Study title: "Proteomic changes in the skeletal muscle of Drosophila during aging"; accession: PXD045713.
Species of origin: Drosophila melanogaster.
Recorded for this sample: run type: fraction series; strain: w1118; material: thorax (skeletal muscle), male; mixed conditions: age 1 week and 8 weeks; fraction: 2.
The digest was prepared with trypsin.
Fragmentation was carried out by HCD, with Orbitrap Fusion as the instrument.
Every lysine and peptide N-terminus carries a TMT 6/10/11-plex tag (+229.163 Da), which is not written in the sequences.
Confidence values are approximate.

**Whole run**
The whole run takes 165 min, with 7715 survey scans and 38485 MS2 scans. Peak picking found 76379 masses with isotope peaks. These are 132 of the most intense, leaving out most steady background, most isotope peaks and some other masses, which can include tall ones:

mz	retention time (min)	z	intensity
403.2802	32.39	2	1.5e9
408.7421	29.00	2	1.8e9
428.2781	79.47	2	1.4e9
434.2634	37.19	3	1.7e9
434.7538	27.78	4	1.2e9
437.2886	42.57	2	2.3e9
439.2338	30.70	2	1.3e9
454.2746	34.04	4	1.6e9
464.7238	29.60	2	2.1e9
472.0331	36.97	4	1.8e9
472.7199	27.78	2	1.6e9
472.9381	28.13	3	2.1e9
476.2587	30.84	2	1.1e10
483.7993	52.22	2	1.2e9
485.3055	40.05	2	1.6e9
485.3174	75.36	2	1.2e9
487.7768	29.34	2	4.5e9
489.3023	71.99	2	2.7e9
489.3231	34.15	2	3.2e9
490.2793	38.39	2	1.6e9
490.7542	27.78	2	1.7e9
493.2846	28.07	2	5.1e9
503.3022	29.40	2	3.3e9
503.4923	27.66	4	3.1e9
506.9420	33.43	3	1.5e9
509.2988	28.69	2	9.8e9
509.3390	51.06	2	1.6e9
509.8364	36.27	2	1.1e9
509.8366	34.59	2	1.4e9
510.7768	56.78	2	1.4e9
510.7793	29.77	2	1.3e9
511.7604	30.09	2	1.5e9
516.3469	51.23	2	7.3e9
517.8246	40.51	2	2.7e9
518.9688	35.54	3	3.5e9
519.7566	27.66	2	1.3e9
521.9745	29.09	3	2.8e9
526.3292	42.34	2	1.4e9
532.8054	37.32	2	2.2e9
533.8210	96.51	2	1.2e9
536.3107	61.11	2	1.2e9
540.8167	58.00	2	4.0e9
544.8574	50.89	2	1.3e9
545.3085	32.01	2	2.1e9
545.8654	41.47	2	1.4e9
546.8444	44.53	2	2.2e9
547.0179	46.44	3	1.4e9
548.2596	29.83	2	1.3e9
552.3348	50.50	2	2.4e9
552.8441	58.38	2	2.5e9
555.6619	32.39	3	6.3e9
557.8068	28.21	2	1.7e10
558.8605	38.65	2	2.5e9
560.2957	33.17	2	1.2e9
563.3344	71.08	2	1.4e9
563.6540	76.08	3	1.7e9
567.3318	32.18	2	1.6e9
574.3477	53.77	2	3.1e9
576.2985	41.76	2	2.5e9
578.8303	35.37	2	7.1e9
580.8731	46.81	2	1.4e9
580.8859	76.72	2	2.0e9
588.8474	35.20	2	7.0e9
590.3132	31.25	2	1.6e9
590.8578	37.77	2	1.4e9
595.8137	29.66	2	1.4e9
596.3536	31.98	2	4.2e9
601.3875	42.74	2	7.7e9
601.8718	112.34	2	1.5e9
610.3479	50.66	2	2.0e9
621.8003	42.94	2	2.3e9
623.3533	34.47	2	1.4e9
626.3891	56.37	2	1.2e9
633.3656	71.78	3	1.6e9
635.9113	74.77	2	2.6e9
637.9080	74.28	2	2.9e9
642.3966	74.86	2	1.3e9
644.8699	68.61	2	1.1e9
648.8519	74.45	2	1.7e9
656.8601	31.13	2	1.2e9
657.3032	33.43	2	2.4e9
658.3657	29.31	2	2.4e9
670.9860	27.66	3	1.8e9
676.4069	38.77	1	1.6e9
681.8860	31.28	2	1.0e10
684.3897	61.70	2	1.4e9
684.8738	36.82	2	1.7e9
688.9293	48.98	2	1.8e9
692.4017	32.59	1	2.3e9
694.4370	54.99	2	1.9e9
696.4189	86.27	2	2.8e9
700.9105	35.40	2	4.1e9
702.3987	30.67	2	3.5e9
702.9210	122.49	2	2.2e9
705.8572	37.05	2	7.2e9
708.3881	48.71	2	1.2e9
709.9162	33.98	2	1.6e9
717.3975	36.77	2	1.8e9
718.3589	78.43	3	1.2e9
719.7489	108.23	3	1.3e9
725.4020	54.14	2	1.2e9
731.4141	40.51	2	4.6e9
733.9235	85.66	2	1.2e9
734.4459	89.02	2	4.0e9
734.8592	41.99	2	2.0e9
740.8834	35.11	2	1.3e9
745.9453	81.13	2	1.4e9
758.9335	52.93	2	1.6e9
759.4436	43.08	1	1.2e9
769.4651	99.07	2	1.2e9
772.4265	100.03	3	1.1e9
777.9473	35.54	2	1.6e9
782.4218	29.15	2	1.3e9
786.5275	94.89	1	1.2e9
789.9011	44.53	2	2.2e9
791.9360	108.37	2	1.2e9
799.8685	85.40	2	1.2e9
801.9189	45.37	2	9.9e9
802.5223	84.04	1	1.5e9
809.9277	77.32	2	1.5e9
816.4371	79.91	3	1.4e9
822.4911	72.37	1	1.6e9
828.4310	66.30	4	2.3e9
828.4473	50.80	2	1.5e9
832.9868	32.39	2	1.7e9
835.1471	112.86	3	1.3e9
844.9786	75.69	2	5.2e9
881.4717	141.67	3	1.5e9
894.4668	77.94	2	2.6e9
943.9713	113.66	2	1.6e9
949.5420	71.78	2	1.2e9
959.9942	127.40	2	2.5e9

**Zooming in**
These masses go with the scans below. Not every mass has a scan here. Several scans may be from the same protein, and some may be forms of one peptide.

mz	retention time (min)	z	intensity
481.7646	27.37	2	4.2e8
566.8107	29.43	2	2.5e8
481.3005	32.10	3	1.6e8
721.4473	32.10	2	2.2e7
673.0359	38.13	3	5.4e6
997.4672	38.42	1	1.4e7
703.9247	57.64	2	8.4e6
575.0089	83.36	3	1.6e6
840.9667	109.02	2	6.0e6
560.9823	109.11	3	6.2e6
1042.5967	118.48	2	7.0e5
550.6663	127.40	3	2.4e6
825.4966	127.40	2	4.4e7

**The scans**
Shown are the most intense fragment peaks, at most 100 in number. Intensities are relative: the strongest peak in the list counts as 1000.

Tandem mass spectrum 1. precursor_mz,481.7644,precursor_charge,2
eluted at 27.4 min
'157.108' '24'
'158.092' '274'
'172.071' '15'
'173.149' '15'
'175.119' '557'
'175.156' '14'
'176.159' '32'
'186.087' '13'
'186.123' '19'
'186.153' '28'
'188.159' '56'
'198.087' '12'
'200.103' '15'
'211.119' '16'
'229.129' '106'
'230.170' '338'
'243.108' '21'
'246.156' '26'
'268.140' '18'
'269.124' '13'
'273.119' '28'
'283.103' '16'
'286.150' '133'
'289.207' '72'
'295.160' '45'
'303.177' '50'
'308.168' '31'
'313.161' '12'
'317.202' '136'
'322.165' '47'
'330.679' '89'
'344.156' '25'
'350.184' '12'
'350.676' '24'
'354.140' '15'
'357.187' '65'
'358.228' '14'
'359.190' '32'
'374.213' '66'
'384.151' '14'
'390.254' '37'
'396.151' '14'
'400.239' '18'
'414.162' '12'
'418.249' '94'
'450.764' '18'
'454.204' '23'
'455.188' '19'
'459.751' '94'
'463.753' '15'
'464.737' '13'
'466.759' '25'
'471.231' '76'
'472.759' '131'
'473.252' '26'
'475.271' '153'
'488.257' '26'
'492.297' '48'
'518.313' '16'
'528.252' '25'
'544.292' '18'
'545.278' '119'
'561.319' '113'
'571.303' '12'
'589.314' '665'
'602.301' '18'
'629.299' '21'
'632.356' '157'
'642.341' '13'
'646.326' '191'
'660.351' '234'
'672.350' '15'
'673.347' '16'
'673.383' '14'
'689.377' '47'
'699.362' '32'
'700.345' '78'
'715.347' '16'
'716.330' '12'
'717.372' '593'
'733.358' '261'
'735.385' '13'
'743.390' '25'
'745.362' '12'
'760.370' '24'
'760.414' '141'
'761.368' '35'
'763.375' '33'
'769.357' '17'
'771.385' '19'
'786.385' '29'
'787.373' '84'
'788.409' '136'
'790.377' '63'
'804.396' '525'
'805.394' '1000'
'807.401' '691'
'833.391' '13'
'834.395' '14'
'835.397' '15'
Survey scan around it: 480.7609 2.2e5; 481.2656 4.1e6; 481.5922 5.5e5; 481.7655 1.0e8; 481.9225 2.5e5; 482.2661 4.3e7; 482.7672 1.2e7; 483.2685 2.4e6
Match: STGNAGAR
Reliability: firm, 99%
Also possible: none
Fragment ions: 157.108 [y1-H2O], 158.092 [y1-NH3], 172.071 [internal-GN], 175.119 [y1], 186.087 [internal-NA], 200.103 [internal-AGA], 229.129 [y2-NH3], 230.170 [cleaved tag], 243.108 [internal-GNA], 246.156 [y2], 273.119 [internal-TGN], 286.150 [y3-NH3], 289.207 [a1], 303.177 [y3], 317.202 [b1], 344.156 [internal-TGNA], 357.187 [y4-NH3], 374.213 [y4], 390.254 [a2], 400.239 [b2-H2O], 418.249 [b2], 471.231 [y5-NH3], 472.759 [precursor-H2O^2+], 473.252 [precursor-NH3^2+], 475.271 [b3], 488.257 [y5], 528.252 [y6-NH3], 545.278 [y6], 561.319 [a4], 571.303 [b4-H2O], 589.314 [b4], 629.299 [y7-NH3], 632.356 [a5], 642.341 [b5-H2O], 646.326 [y7], 660.351 [b5], 689.377 [a6], 699.362 [b6-H2O], 700.345 [b6-NH3], 717.372 [b6], 760.414 [a7], 771.385 [b7-NH3], 788.409 [b7]

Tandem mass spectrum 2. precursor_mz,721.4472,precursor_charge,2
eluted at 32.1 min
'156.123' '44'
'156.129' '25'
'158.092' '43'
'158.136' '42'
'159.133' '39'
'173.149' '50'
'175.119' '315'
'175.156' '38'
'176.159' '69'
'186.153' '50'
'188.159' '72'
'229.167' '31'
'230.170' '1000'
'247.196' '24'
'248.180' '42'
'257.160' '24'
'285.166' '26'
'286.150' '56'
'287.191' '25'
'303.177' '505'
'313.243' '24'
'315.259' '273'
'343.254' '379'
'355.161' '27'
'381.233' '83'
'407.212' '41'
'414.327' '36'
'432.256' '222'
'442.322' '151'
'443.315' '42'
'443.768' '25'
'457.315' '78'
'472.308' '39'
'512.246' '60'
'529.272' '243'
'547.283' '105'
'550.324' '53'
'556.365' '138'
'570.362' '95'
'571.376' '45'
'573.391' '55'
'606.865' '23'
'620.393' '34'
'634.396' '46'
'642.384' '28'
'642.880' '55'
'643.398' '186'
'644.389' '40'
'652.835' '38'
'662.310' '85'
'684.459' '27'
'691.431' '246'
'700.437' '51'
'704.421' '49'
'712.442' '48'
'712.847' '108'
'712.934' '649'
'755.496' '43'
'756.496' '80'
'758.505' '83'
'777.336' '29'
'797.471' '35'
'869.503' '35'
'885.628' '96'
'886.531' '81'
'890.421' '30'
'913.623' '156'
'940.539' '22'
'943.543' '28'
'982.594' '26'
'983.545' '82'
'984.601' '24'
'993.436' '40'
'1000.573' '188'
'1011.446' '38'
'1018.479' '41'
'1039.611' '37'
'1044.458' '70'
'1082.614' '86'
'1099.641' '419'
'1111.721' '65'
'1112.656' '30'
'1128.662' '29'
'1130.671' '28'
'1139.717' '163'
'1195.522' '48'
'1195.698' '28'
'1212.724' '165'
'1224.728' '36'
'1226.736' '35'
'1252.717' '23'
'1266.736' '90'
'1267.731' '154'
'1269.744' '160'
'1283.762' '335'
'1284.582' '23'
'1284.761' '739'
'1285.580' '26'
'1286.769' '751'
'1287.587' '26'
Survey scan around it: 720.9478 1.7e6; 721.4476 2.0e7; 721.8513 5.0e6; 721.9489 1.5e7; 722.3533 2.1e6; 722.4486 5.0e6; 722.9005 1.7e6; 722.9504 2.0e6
Match: IVNKPEQR
Reliability: good, 95%
Also possible: none
Fragment ions: 158.092 [y1-NH3], 175.119 [y1], 230.170 [cleaved tag], 285.166 [y2-H2O], 286.150 [y2-NH3], 303.177 [y2], 315.259 [a1], 343.254 [b1], 355.161 [internal-PEQ], 414.327 [a2], 442.322 [b2], 443.768 [y5^2+], 457.315 [b4^2+], 512.246 [y4-NH3], 529.272 [y4], 550.324 [y7^2+], 556.365 [b3], 570.362 [b6^2+], 571.376 [internal-VNK], 634.396 [b7^2+], 712.442 [precursor-H2O^2+], 712.934 [precursor-NH3^2+], 869.503 [y5-NH3], 885.628 [a4], 886.531 [y5], 913.623 [b4], 983.545 [y6-NH3], 1000.573 [y6], 1082.614 [y7-NH3], 1099.641 [y7], 1111.721 [a6], 1139.717 [b6]

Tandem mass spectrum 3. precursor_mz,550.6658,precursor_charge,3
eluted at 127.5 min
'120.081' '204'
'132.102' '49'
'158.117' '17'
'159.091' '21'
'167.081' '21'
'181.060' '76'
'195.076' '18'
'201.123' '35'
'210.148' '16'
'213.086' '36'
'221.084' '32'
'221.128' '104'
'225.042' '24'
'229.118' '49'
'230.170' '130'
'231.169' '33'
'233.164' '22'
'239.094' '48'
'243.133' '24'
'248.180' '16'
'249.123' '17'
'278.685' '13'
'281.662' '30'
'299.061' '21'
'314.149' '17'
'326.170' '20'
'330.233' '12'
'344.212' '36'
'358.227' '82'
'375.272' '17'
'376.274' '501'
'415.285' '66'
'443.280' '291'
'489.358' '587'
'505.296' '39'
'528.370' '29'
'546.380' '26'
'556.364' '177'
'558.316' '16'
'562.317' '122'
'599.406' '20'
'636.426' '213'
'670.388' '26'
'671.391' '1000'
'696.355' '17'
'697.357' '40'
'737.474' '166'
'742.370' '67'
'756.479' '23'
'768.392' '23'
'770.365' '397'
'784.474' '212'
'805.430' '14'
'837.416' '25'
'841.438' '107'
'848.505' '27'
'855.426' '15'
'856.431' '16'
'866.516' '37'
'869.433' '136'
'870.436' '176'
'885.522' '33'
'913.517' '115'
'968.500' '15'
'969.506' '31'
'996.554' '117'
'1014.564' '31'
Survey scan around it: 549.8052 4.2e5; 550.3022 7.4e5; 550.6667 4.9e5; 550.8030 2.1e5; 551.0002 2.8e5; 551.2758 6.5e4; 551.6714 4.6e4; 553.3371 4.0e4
Match: GGVIDLETFLK
Reliability: firm, 99%
Also possible: none
Fragment ions: 120.081 [imm(F)], 201.123 [internal-ID-CO], 221.128 [internal-TF-CO], 229.118 [internal-ID], 230.170 [cleaved tag], 243.133 [internal-LE], 249.123 [internal-TF], 344.212 [b2], 376.274 [y1], 415.285 [a3], 443.280 [b3], 489.358 [y2], 528.370 [a4], 556.364 [b4], 636.426 [y3], 671.391 [b5], 737.474 [y4], 756.479 [a6], 784.474 [b6], 848.505 [y5-H2O], 866.516 [y5], 885.522 [a7], 913.517 [b7], 996.554 [b8-H2O], 1014.564 [b8]

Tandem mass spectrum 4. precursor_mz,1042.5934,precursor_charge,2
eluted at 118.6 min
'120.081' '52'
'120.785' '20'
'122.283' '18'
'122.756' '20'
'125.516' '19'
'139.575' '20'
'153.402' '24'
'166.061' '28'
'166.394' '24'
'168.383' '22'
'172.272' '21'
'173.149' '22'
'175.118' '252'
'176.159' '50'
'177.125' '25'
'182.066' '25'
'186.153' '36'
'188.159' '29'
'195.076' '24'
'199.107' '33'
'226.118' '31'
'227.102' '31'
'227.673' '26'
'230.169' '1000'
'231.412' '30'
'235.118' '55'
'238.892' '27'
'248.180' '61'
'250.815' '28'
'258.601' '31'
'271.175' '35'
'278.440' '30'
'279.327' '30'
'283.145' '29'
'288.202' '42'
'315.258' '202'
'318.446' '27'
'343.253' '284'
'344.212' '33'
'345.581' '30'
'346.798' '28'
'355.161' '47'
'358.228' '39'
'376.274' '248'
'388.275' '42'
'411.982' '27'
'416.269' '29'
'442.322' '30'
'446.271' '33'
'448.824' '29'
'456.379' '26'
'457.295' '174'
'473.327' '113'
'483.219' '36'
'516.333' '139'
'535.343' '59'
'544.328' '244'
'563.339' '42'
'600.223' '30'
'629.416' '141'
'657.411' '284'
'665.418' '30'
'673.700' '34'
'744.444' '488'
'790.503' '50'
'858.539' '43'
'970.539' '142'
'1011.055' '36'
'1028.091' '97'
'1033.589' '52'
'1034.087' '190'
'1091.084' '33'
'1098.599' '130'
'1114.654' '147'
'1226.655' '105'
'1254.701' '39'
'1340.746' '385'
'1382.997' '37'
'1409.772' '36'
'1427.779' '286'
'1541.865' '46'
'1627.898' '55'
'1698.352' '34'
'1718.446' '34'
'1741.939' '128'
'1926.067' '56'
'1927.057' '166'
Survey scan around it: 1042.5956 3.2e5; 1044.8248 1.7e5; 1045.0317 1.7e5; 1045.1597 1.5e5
Match: LNSLSPEQQLSLVASLR
Reliability: firm, 99%
Also possible: none
Fragment ions: 175.118 [y1], 199.107 [internal-PE-CO], 227.102 [internal-PE], 230.169 [cleaved tag], 271.175 [y2-NH3], 288.202 [y2], 315.258 [a1], 343.253 [b1], 355.161 [internal-PEQ], 446.271 [y4], 457.295 [b2], 483.219 [internal-PEQQ], 516.333 [a3], 544.328 [b3], 629.416 [a4], 657.411 [b4], 744.444 [b5], 858.539 [y8], 970.539 [b7], 1033.589 [precursor-H2O^2+], 1034.087 [precursor-NH3^2+], 1098.599 [b8], 1114.654 [y10], 1226.655 [b9], 1340.746 [y12], 1427.779 [y13], 1627.898 [y15], 1741.939 [y16]

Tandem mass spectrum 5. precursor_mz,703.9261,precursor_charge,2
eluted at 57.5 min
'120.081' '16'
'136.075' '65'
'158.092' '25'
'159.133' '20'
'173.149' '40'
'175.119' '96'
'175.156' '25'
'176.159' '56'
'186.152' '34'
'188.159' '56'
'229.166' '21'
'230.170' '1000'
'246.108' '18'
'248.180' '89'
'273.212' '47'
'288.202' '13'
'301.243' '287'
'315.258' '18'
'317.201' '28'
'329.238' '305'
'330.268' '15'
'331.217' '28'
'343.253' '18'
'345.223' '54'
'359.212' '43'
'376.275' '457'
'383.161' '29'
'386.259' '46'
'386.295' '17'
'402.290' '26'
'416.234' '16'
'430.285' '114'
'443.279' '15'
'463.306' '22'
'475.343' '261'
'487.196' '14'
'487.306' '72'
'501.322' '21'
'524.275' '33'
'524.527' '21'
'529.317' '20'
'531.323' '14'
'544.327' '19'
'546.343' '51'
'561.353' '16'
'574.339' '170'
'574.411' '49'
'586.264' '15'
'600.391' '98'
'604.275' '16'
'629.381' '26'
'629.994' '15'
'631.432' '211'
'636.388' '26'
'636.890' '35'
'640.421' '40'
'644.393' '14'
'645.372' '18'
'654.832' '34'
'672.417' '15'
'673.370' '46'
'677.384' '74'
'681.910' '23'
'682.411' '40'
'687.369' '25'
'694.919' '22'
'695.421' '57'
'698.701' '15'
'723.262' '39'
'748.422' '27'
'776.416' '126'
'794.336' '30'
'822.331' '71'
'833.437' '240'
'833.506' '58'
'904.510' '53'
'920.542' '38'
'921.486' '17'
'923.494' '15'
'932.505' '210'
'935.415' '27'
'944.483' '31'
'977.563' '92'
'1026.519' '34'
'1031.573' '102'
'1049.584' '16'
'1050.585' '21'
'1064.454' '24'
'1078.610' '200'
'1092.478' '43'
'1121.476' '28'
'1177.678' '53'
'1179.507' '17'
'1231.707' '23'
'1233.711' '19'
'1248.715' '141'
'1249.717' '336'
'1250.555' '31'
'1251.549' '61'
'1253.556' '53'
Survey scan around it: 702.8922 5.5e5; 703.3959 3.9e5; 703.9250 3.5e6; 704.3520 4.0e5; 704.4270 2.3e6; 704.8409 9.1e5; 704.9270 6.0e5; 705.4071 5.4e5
Match: VTGSMAGVVK
Reliability: firm, 99%
Also possible: none
Fragment ions: 230.170 [cleaved tag], 246.108 [internal-TGS], 301.243 [a1], 329.238 [b1], 376.275 [y1], 402.290 [a2], 430.285 [b2], 475.343 [y2], 487.306 [b3], 546.343 [a4], 574.339 [b4], 574.411 [y3], 631.432 [y4], 687.369 [b5-H2O], 694.919 [precursor-H2O^2+], 748.422 [a6], 776.416 [b6], 833.437 [b7], 833.506 [y6], 904.510 [a8], 920.542 [y7], 932.505 [b8], 977.563 [y8], 1031.573 [b9], 1078.610 [y9]

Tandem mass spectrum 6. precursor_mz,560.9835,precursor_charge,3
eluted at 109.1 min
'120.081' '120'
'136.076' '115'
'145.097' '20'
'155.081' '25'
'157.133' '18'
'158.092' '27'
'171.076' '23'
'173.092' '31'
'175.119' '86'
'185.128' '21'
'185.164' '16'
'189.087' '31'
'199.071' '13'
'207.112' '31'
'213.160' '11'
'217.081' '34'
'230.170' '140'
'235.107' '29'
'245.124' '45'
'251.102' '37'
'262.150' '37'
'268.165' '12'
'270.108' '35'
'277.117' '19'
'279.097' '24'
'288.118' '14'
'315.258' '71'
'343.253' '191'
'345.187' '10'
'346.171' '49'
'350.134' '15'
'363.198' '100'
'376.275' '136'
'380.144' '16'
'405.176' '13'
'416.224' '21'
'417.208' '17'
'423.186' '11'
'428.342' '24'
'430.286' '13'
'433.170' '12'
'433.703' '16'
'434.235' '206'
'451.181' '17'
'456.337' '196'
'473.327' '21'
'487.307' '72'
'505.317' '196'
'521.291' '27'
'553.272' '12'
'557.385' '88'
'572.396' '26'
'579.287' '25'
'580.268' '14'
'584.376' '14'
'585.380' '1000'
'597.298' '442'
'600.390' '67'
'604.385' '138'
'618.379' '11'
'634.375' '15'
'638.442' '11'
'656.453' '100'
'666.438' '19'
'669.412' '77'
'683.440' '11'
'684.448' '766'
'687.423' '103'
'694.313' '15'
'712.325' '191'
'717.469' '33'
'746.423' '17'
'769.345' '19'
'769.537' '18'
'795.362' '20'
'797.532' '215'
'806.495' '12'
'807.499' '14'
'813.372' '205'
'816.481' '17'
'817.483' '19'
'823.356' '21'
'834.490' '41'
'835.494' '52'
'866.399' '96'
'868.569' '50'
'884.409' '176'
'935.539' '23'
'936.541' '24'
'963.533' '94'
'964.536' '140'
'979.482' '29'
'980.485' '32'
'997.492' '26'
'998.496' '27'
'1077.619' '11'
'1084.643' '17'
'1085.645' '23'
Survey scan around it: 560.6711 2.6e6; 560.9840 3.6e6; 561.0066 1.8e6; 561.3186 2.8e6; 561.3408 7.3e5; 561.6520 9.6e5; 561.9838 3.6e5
Match: LIEVLATDYATSR
Reliability: firm, 99%
Also possible: none
Fragment ions: 136.076 [imm(Y)], 145.097 [internal-AT-CO], 155.081 [internal-AT-H2O], 157.133 [internal-LA-CO], 158.092 [y1-NH3], 171.076 [internal-TS-H2O], 173.092 [internal-AT], 175.119 [y1], 185.128 [internal-LA], 185.164 [internal-VL-CO], 189.087 [internal-TS], 199.071 [internal-TD-H2O], 207.112 [internal-YA-CO], 213.160 [internal-VL], 217.081 [internal-TD], 230.170 [cleaved tag], 235.107 [internal-YA], 245.124 [y2-NH3], 251.102 [internal-DY-CO], 262.150 [y2], 270.108 [internal-ATD-H2O], 279.097 [internal-DY], 288.118 [internal-ATD], 315.258 [a1], 343.253 [b1], 345.187 [y3-H2O], 346.171 [y3-NH3], 350.134 [internal-DYA], 363.198 [y3], 380.144 [internal-TDY], 416.224 [y4-H2O], 417.208 [y4-NH3], 423.186 [internal-YATS], 428.342 [a2], 433.703 [y8-H2O^2+], 434.235 [y4], 451.181 [internal-ATDY], 456.337 [b2], 557.385 [a3], 579.287 [y5-H2O], 580.268 [y5-NH3], 585.380 [b3], 597.298 [y5], 656.453 [a4], 666.438 [b4-H2O], 684.448 [b4], 694.313 [y6-H2O], 712.325 [y6], 769.537 [a5], 795.362 [y7-H2O], 797.532 [b5], 813.372 [y7], 866.399 [y8-H2O], 868.569 [b6], 884.409 [y8], 979.482 [y9-H2O], 980.485 [y9-H2O 13C], 997.492 [y9], 998.496 [y9 13C], 1084.643 [b8], 1085.645 [b8 13C]

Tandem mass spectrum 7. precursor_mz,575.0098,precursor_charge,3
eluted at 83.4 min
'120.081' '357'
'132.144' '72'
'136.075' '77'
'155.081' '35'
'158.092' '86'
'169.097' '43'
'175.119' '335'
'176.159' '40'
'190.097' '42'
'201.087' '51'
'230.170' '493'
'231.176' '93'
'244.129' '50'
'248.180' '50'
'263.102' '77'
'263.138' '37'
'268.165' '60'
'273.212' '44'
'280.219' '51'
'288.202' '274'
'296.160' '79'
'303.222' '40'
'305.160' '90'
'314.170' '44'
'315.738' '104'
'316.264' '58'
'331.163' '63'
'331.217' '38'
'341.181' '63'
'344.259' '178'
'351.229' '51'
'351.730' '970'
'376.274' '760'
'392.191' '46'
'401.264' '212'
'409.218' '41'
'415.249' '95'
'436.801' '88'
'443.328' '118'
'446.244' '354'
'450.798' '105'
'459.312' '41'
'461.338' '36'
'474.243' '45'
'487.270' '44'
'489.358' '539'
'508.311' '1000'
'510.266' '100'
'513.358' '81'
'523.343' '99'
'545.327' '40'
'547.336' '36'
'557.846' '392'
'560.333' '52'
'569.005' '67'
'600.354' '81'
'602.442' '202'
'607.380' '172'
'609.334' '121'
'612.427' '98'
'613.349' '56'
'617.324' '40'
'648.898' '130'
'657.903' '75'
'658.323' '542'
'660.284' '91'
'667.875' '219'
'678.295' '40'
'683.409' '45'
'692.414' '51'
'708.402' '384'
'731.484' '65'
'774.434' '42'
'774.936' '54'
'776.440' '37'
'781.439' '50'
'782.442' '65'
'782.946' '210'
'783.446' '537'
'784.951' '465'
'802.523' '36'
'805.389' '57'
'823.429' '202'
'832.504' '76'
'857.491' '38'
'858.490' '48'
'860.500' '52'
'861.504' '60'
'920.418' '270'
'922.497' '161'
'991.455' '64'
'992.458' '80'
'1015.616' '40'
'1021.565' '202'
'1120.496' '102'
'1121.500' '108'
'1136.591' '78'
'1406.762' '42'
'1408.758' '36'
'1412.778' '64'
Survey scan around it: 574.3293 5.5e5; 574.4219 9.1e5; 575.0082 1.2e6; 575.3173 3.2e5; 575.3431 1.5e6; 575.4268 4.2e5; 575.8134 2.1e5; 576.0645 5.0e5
Match: KDVVDVVTSFR
Reliability: firm, 99%
Also possible: none
Fragment ions: 120.081 [imm(F)], 158.092 [y1-NH3], 175.119 [y1], 230.170 [cleaved tag], 305.160 [y2-NH3], 314.170 [internal-DVV], 351.730 [b2^2+], 392.191 [y3-NH3], 401.264 [b3^2+], 409.218 [y3], 450.798 [b4^2+], 508.311 [b5^2+], 510.266 [y4], 557.846 [b6^2+], 569.005 [precursor-H2O^3+], 607.380 [b7^2+], 609.334 [y5], 648.898 [b8-H2O^2+], 657.903 [b8^2+], 692.414 [b9-H2O^2+], 708.402 [y6], 823.429 [y7], 922.497 [y8], 1015.616 [b5], 1021.565 [y9], 1136.591 [y10]
Looks chimeric with: TDPDFDAELIK (3+), giving 376.274 [y1], 446.244 [b2], 489.358 [y2], 602.442 [y3], 658.323 [b4], 731.484 [y4], 802.523 [y5], 805.389 [b5], 920.418 [b6], 991.455 [b7], 1120.496 [b8]

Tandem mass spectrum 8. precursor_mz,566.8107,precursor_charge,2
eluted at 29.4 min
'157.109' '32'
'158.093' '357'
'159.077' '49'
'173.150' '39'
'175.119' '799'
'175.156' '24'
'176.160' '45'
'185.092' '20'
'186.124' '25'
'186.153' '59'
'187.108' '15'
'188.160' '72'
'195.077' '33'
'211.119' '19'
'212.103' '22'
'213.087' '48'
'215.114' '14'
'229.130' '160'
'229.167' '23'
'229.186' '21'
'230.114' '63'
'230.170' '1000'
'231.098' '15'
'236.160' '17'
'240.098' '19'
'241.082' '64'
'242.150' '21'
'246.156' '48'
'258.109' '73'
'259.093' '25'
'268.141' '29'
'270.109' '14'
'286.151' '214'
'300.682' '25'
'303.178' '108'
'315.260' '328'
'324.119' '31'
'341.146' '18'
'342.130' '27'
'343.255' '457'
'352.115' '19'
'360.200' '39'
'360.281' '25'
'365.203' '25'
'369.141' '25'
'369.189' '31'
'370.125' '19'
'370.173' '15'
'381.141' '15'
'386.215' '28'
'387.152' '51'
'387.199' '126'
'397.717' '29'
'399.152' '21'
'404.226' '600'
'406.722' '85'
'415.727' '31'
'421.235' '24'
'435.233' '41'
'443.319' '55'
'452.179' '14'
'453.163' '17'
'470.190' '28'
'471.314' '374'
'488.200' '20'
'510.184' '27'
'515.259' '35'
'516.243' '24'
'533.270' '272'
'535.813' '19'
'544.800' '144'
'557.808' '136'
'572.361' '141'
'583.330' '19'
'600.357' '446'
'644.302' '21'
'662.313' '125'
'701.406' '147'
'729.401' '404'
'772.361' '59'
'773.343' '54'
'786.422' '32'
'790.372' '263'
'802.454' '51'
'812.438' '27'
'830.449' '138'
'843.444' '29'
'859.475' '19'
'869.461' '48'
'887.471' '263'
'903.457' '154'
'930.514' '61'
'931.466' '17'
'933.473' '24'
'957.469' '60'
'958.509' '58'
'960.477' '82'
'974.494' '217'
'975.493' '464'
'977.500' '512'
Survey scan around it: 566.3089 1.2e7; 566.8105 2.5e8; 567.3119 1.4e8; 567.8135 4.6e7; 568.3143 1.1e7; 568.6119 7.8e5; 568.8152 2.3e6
Match: LQEETGAR
Reliability: firm, 99%
Also possible: none
Fragment ions: 157.109 [y1-H2O], 158.093 [y1-NH3], 159.077 [internal-TG], 175.119 [y1], 212.103 [internal-TGA-H2O], 213.087 [internal-ET-H2O], 229.130 [y2-NH3], 230.114 [internal-TGA], 230.170 [cleaved tag], 231.098 [internal-ET], 240.098 [internal-QE-H2O], 241.082 [internal-EE-H2O], 246.156 [y2], 258.109 [internal-QE], 259.093 [internal-EE], 286.151 [y3-NH3], 303.178 [y3], 315.260 [a1], 343.255 [b1], 369.141 [internal-QEE-H2O], 386.215 [y4-H2O], 387.152 [internal-QEE], 387.199 [y4-NH3], 404.226 [y4], 443.319 [a2], 471.314 [b2], 488.200 [internal-QEET], 515.259 [y5-H2O], 516.243 [y5-NH3], 533.270 [y5], 557.808 [precursor-H2O^2+], 572.361 [a3], 583.330 [b3-NH3], 600.357 [b3], 644.302 [y6-H2O], 662.313 [y6], 701.406 [a4], 729.401 [b4], 772.361 [y7-H2O], 773.343 [y7-NH3], 790.372 [y7], 802.454 [a5], 812.438 [b5-H2O], 830.449 [b5], 859.475 [a6], 869.461 [b6-H2O], 887.471 [b6], 930.514 [a7], 958.509 [b7]

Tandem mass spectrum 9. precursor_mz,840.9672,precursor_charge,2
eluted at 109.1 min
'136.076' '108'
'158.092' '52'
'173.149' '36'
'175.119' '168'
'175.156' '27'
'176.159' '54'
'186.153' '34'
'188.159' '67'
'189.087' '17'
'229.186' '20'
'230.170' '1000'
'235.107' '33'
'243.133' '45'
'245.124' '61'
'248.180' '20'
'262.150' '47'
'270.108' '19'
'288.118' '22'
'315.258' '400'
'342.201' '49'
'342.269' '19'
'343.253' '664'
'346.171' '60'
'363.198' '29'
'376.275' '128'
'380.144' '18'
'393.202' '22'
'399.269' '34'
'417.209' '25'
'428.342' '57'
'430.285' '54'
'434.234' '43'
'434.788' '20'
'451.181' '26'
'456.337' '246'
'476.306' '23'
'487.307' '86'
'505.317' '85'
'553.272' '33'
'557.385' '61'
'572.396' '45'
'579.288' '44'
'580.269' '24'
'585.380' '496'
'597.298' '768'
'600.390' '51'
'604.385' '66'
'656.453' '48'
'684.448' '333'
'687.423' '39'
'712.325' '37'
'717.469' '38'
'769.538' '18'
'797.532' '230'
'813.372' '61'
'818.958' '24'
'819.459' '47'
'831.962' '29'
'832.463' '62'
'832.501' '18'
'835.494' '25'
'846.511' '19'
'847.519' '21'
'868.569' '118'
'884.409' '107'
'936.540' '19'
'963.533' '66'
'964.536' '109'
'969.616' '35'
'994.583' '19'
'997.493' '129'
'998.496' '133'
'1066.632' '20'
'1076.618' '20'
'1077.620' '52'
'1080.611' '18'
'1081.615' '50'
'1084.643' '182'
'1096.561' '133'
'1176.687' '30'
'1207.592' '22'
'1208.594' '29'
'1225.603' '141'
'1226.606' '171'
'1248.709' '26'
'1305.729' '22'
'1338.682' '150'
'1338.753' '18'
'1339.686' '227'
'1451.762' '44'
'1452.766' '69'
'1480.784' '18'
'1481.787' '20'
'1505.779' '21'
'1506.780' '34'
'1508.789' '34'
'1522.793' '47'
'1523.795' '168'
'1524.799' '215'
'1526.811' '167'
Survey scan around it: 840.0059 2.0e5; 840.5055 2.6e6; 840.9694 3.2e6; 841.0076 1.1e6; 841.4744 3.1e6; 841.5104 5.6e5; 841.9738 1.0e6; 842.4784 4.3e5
Same neutral mass as scan 6, at another charge and at about the same time. Recurring here: scan 6's y2, y3, y4, y5, y6, y7, y8 and y9.
Match: LIEVLATDYATSR
Reliability: firm, 99%
Also possible: none
Fragment ions: 136.076 [imm(Y)], 158.092 [y1-NH3], 175.119 [y1], 189.087 [internal-TS], 230.170 [cleaved tag], 235.107 [internal-YA], 243.133 [internal-IE], 245.124 [y2-NH3], 262.150 [y2], 270.108 [internal-ATD-H2O], 288.118 [internal-ATD], 315.258 [a1], 342.201 [internal-IEV], 343.253 [b1], 346.171 [y3-NH3], 363.198 [y3], 380.144 [internal-TDY], 417.209 [y4-NH3], 428.342 [a2], 434.234 [y4], 451.181 [internal-ATDY], 456.337 [b2], 557.385 [a3], 579.288 [y5-H2O], 580.269 [y5-NH3], 585.380 [b3], 597.298 [y5], 656.453 [a4], 684.448 [b4], 712.325 [y6], 769.538 [a5], 797.532 [b5], 813.372 [y7], 831.962 [precursor-H2O^2+], 832.463 [precursor-NH3^2+], 868.569 [b6], 884.409 [y8], 969.616 [b7], 997.493 [y9], 998.496 [y9 13C], 1066.632 [b8-H2O], 1084.643 [b8], 1096.561 [y10], 1207.592 [y11-H2O], 1208.594 [y11-H2O 13C], 1225.603 [y11], 1226.606 [y11 13C], 1338.682 [y12], 1339.686 [y12 13C]

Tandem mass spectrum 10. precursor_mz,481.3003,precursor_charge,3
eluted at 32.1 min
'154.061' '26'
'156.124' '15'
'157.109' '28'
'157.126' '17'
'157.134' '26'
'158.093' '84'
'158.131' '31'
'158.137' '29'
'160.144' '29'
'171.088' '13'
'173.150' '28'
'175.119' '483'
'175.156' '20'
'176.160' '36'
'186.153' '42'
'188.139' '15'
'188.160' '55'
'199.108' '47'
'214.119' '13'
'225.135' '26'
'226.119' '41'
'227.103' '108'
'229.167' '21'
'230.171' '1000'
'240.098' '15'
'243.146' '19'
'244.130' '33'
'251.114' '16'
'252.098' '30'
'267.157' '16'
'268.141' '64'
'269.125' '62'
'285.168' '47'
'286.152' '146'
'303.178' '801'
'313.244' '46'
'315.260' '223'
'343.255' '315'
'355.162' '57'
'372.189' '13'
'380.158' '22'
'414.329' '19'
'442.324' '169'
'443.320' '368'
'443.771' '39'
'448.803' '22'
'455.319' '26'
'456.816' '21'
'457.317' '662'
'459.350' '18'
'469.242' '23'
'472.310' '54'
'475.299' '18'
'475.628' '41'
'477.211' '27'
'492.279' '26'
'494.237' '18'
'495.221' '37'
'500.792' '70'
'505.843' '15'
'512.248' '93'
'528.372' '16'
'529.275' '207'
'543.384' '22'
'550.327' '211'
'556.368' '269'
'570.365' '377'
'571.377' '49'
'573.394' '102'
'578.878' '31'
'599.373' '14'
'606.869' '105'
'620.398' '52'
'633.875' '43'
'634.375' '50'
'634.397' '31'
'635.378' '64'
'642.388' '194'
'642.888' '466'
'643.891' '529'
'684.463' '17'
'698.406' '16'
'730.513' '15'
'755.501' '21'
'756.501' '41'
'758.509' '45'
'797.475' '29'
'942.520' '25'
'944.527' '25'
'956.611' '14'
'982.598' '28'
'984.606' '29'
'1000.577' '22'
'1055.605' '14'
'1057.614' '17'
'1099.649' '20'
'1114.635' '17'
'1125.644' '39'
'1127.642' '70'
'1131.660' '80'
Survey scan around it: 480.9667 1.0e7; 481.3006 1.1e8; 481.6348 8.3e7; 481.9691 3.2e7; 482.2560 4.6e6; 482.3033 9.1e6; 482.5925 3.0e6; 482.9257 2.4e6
Same neutral mass as scan 2, in a different charge state and at about the same time. Recurring here: scan 2's b7^2+, y1, y2, y4, y5^2+, y6, y7 and y7^2+.
Match: IVNKPEQR
Reliability: firm, 99%
Also possible: none
Fragment ions: 157.109 [y1-H2O], 158.093 [y1-NH3], 175.119 [y1], 199.108 [internal-PE-CO], 214.119 [internal-VN], 227.103 [internal-PE], 230.171 [cleaved tag], 285.168 [y2-H2O], 286.152 [y2-NH3], 303.178 [y2], 315.260 [a1], 343.255 [b1], 355.162 [internal-PEQ], 414.329 [a2], 442.324 [b2], 443.771 [y5^2+], 448.803 [b4-NH3^2+], 455.319 [internal-KP], 457.317 [b4^2+], 472.310 [internal-NK], 475.299 [precursor-H2O^3+], 475.628 [precursor-NH3^3+], 492.279 [y6-NH3^2+], 500.792 [y6^2+], 505.843 [b5^2+], 512.248 [y4-NH3], 528.372 [a3], 529.275 [y4], 550.327 [y7^2+], 556.368 [b3], 570.365 [b6^2+], 571.377 [internal-VNK], 634.397 [b7^2+], 698.406 [internal-NKPE], 1000.577 [y6], 1099.649 [y7]

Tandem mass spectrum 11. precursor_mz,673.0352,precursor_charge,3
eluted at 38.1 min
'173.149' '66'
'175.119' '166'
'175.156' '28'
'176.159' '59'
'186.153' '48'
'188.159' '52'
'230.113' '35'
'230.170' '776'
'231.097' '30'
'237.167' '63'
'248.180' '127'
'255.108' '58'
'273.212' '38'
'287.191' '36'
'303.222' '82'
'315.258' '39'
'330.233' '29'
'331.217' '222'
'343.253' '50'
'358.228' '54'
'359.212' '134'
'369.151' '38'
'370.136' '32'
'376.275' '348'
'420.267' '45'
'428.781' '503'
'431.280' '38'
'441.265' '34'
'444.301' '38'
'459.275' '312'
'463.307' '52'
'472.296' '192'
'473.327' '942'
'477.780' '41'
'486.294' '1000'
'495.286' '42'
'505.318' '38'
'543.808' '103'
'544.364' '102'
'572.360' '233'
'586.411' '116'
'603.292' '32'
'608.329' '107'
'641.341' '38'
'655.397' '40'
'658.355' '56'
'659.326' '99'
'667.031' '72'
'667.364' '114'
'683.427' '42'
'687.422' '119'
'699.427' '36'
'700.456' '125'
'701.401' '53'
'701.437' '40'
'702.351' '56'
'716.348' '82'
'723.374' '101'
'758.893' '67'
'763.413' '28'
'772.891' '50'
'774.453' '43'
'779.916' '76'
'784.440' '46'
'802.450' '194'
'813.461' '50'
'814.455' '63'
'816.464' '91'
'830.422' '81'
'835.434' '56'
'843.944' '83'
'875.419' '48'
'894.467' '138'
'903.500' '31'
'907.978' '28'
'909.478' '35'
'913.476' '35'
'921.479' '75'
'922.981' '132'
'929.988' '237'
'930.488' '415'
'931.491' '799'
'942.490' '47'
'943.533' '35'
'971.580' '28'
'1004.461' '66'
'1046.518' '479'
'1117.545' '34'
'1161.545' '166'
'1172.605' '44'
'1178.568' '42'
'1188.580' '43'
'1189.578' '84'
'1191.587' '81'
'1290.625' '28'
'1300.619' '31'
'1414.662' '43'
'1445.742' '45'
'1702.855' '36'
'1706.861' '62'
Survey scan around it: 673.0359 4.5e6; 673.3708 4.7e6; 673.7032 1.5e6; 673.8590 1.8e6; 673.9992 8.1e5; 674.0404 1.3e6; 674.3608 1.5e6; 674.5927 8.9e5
Match: TQITEEDDRNLPK
Reliability: firm, 99%
Also possible: none
Fragment ions: 230.170 [cleaved tag], 231.097 [internal-TE], 237.167 [y2^2+], 303.222 [a1], 331.217 [b1], 376.275 [y1], 420.267 [y5-NH3^2+], 428.781 [y5^2+], 431.280 [a2], 441.265 [b2-H2O], 459.275 [b2], 473.327 [y2], 477.780 [y6-NH3^2+], 486.294 [y6^2+], 543.808 [y7^2+], 544.364 [a3], 572.360 [b3], 586.411 [y3], 608.329 [y8^2+], 655.397 [b4-H2O], 659.326 [b9^2+], 667.031 [precursor-H2O^3+], 667.364 [precursor-NH3^3+], 683.427 [y4-NH3], 700.456 [y4], 716.348 [b10^2+], 723.374 [y10^2+], 772.891 [b11^2+], 774.453 [a5], 779.916 [y11^2+], 784.440 [b5-H2O], 802.450 [b5], 835.434 [y12-NH3^2+], 843.944 [y12^2+], 903.500 [a6], 913.476 [b6-H2O], 931.491 [b6], 971.580 [y6], 1046.518 [b7], 1161.545 [b8], 1300.619 [b9-NH3], 1414.662 [b10-NH3], 1445.742 [y10]

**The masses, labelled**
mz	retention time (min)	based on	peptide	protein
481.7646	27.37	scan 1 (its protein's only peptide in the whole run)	STGNAGAR	Sod1 (rests on one peptide)
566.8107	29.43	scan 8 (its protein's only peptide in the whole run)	LQEETGAR	Dp1 (rests on one peptide)
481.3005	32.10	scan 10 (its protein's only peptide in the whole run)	IVNKPEQR	Phenoloxidase-activating factor 2 (Q9VW19) (rests on one peptide)
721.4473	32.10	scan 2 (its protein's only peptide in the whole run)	IVNKPEQR	Phenoloxidase-activating factor 2 (Q9VW19) (rests on one peptide)
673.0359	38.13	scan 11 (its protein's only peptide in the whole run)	TQITEEDDRNLPK	CadN (or a close relative) (rests on one peptide)
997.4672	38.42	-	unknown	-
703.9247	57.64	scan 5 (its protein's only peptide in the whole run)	VTGSMAGVVK	Chmp1 (rests on one peptide)
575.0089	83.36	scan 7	KDVVDVVTSFR	TSG101
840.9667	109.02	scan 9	LIEVLATDYATSR	Protein VAC14 homolog (Q8T989)
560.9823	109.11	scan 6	LIEVLATDYATSR	Protein VAC14 homolog (Q8T989)
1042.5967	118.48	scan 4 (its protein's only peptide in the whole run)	LNSLSPEQQLSLVASLR	LD45266p (Q9W3K4) (rests on one peptide)
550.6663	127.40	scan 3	GGVIDLETFLK	TSG101
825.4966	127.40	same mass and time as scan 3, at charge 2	GGVIDLETFLK	TSG101

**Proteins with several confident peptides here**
- Scans 3 and 7: 2 peptides of Tumor suppressor protein 101 (TSG101, Q9VVA7). These scans cover residues 24-34 and 371-381 of its 408 residues.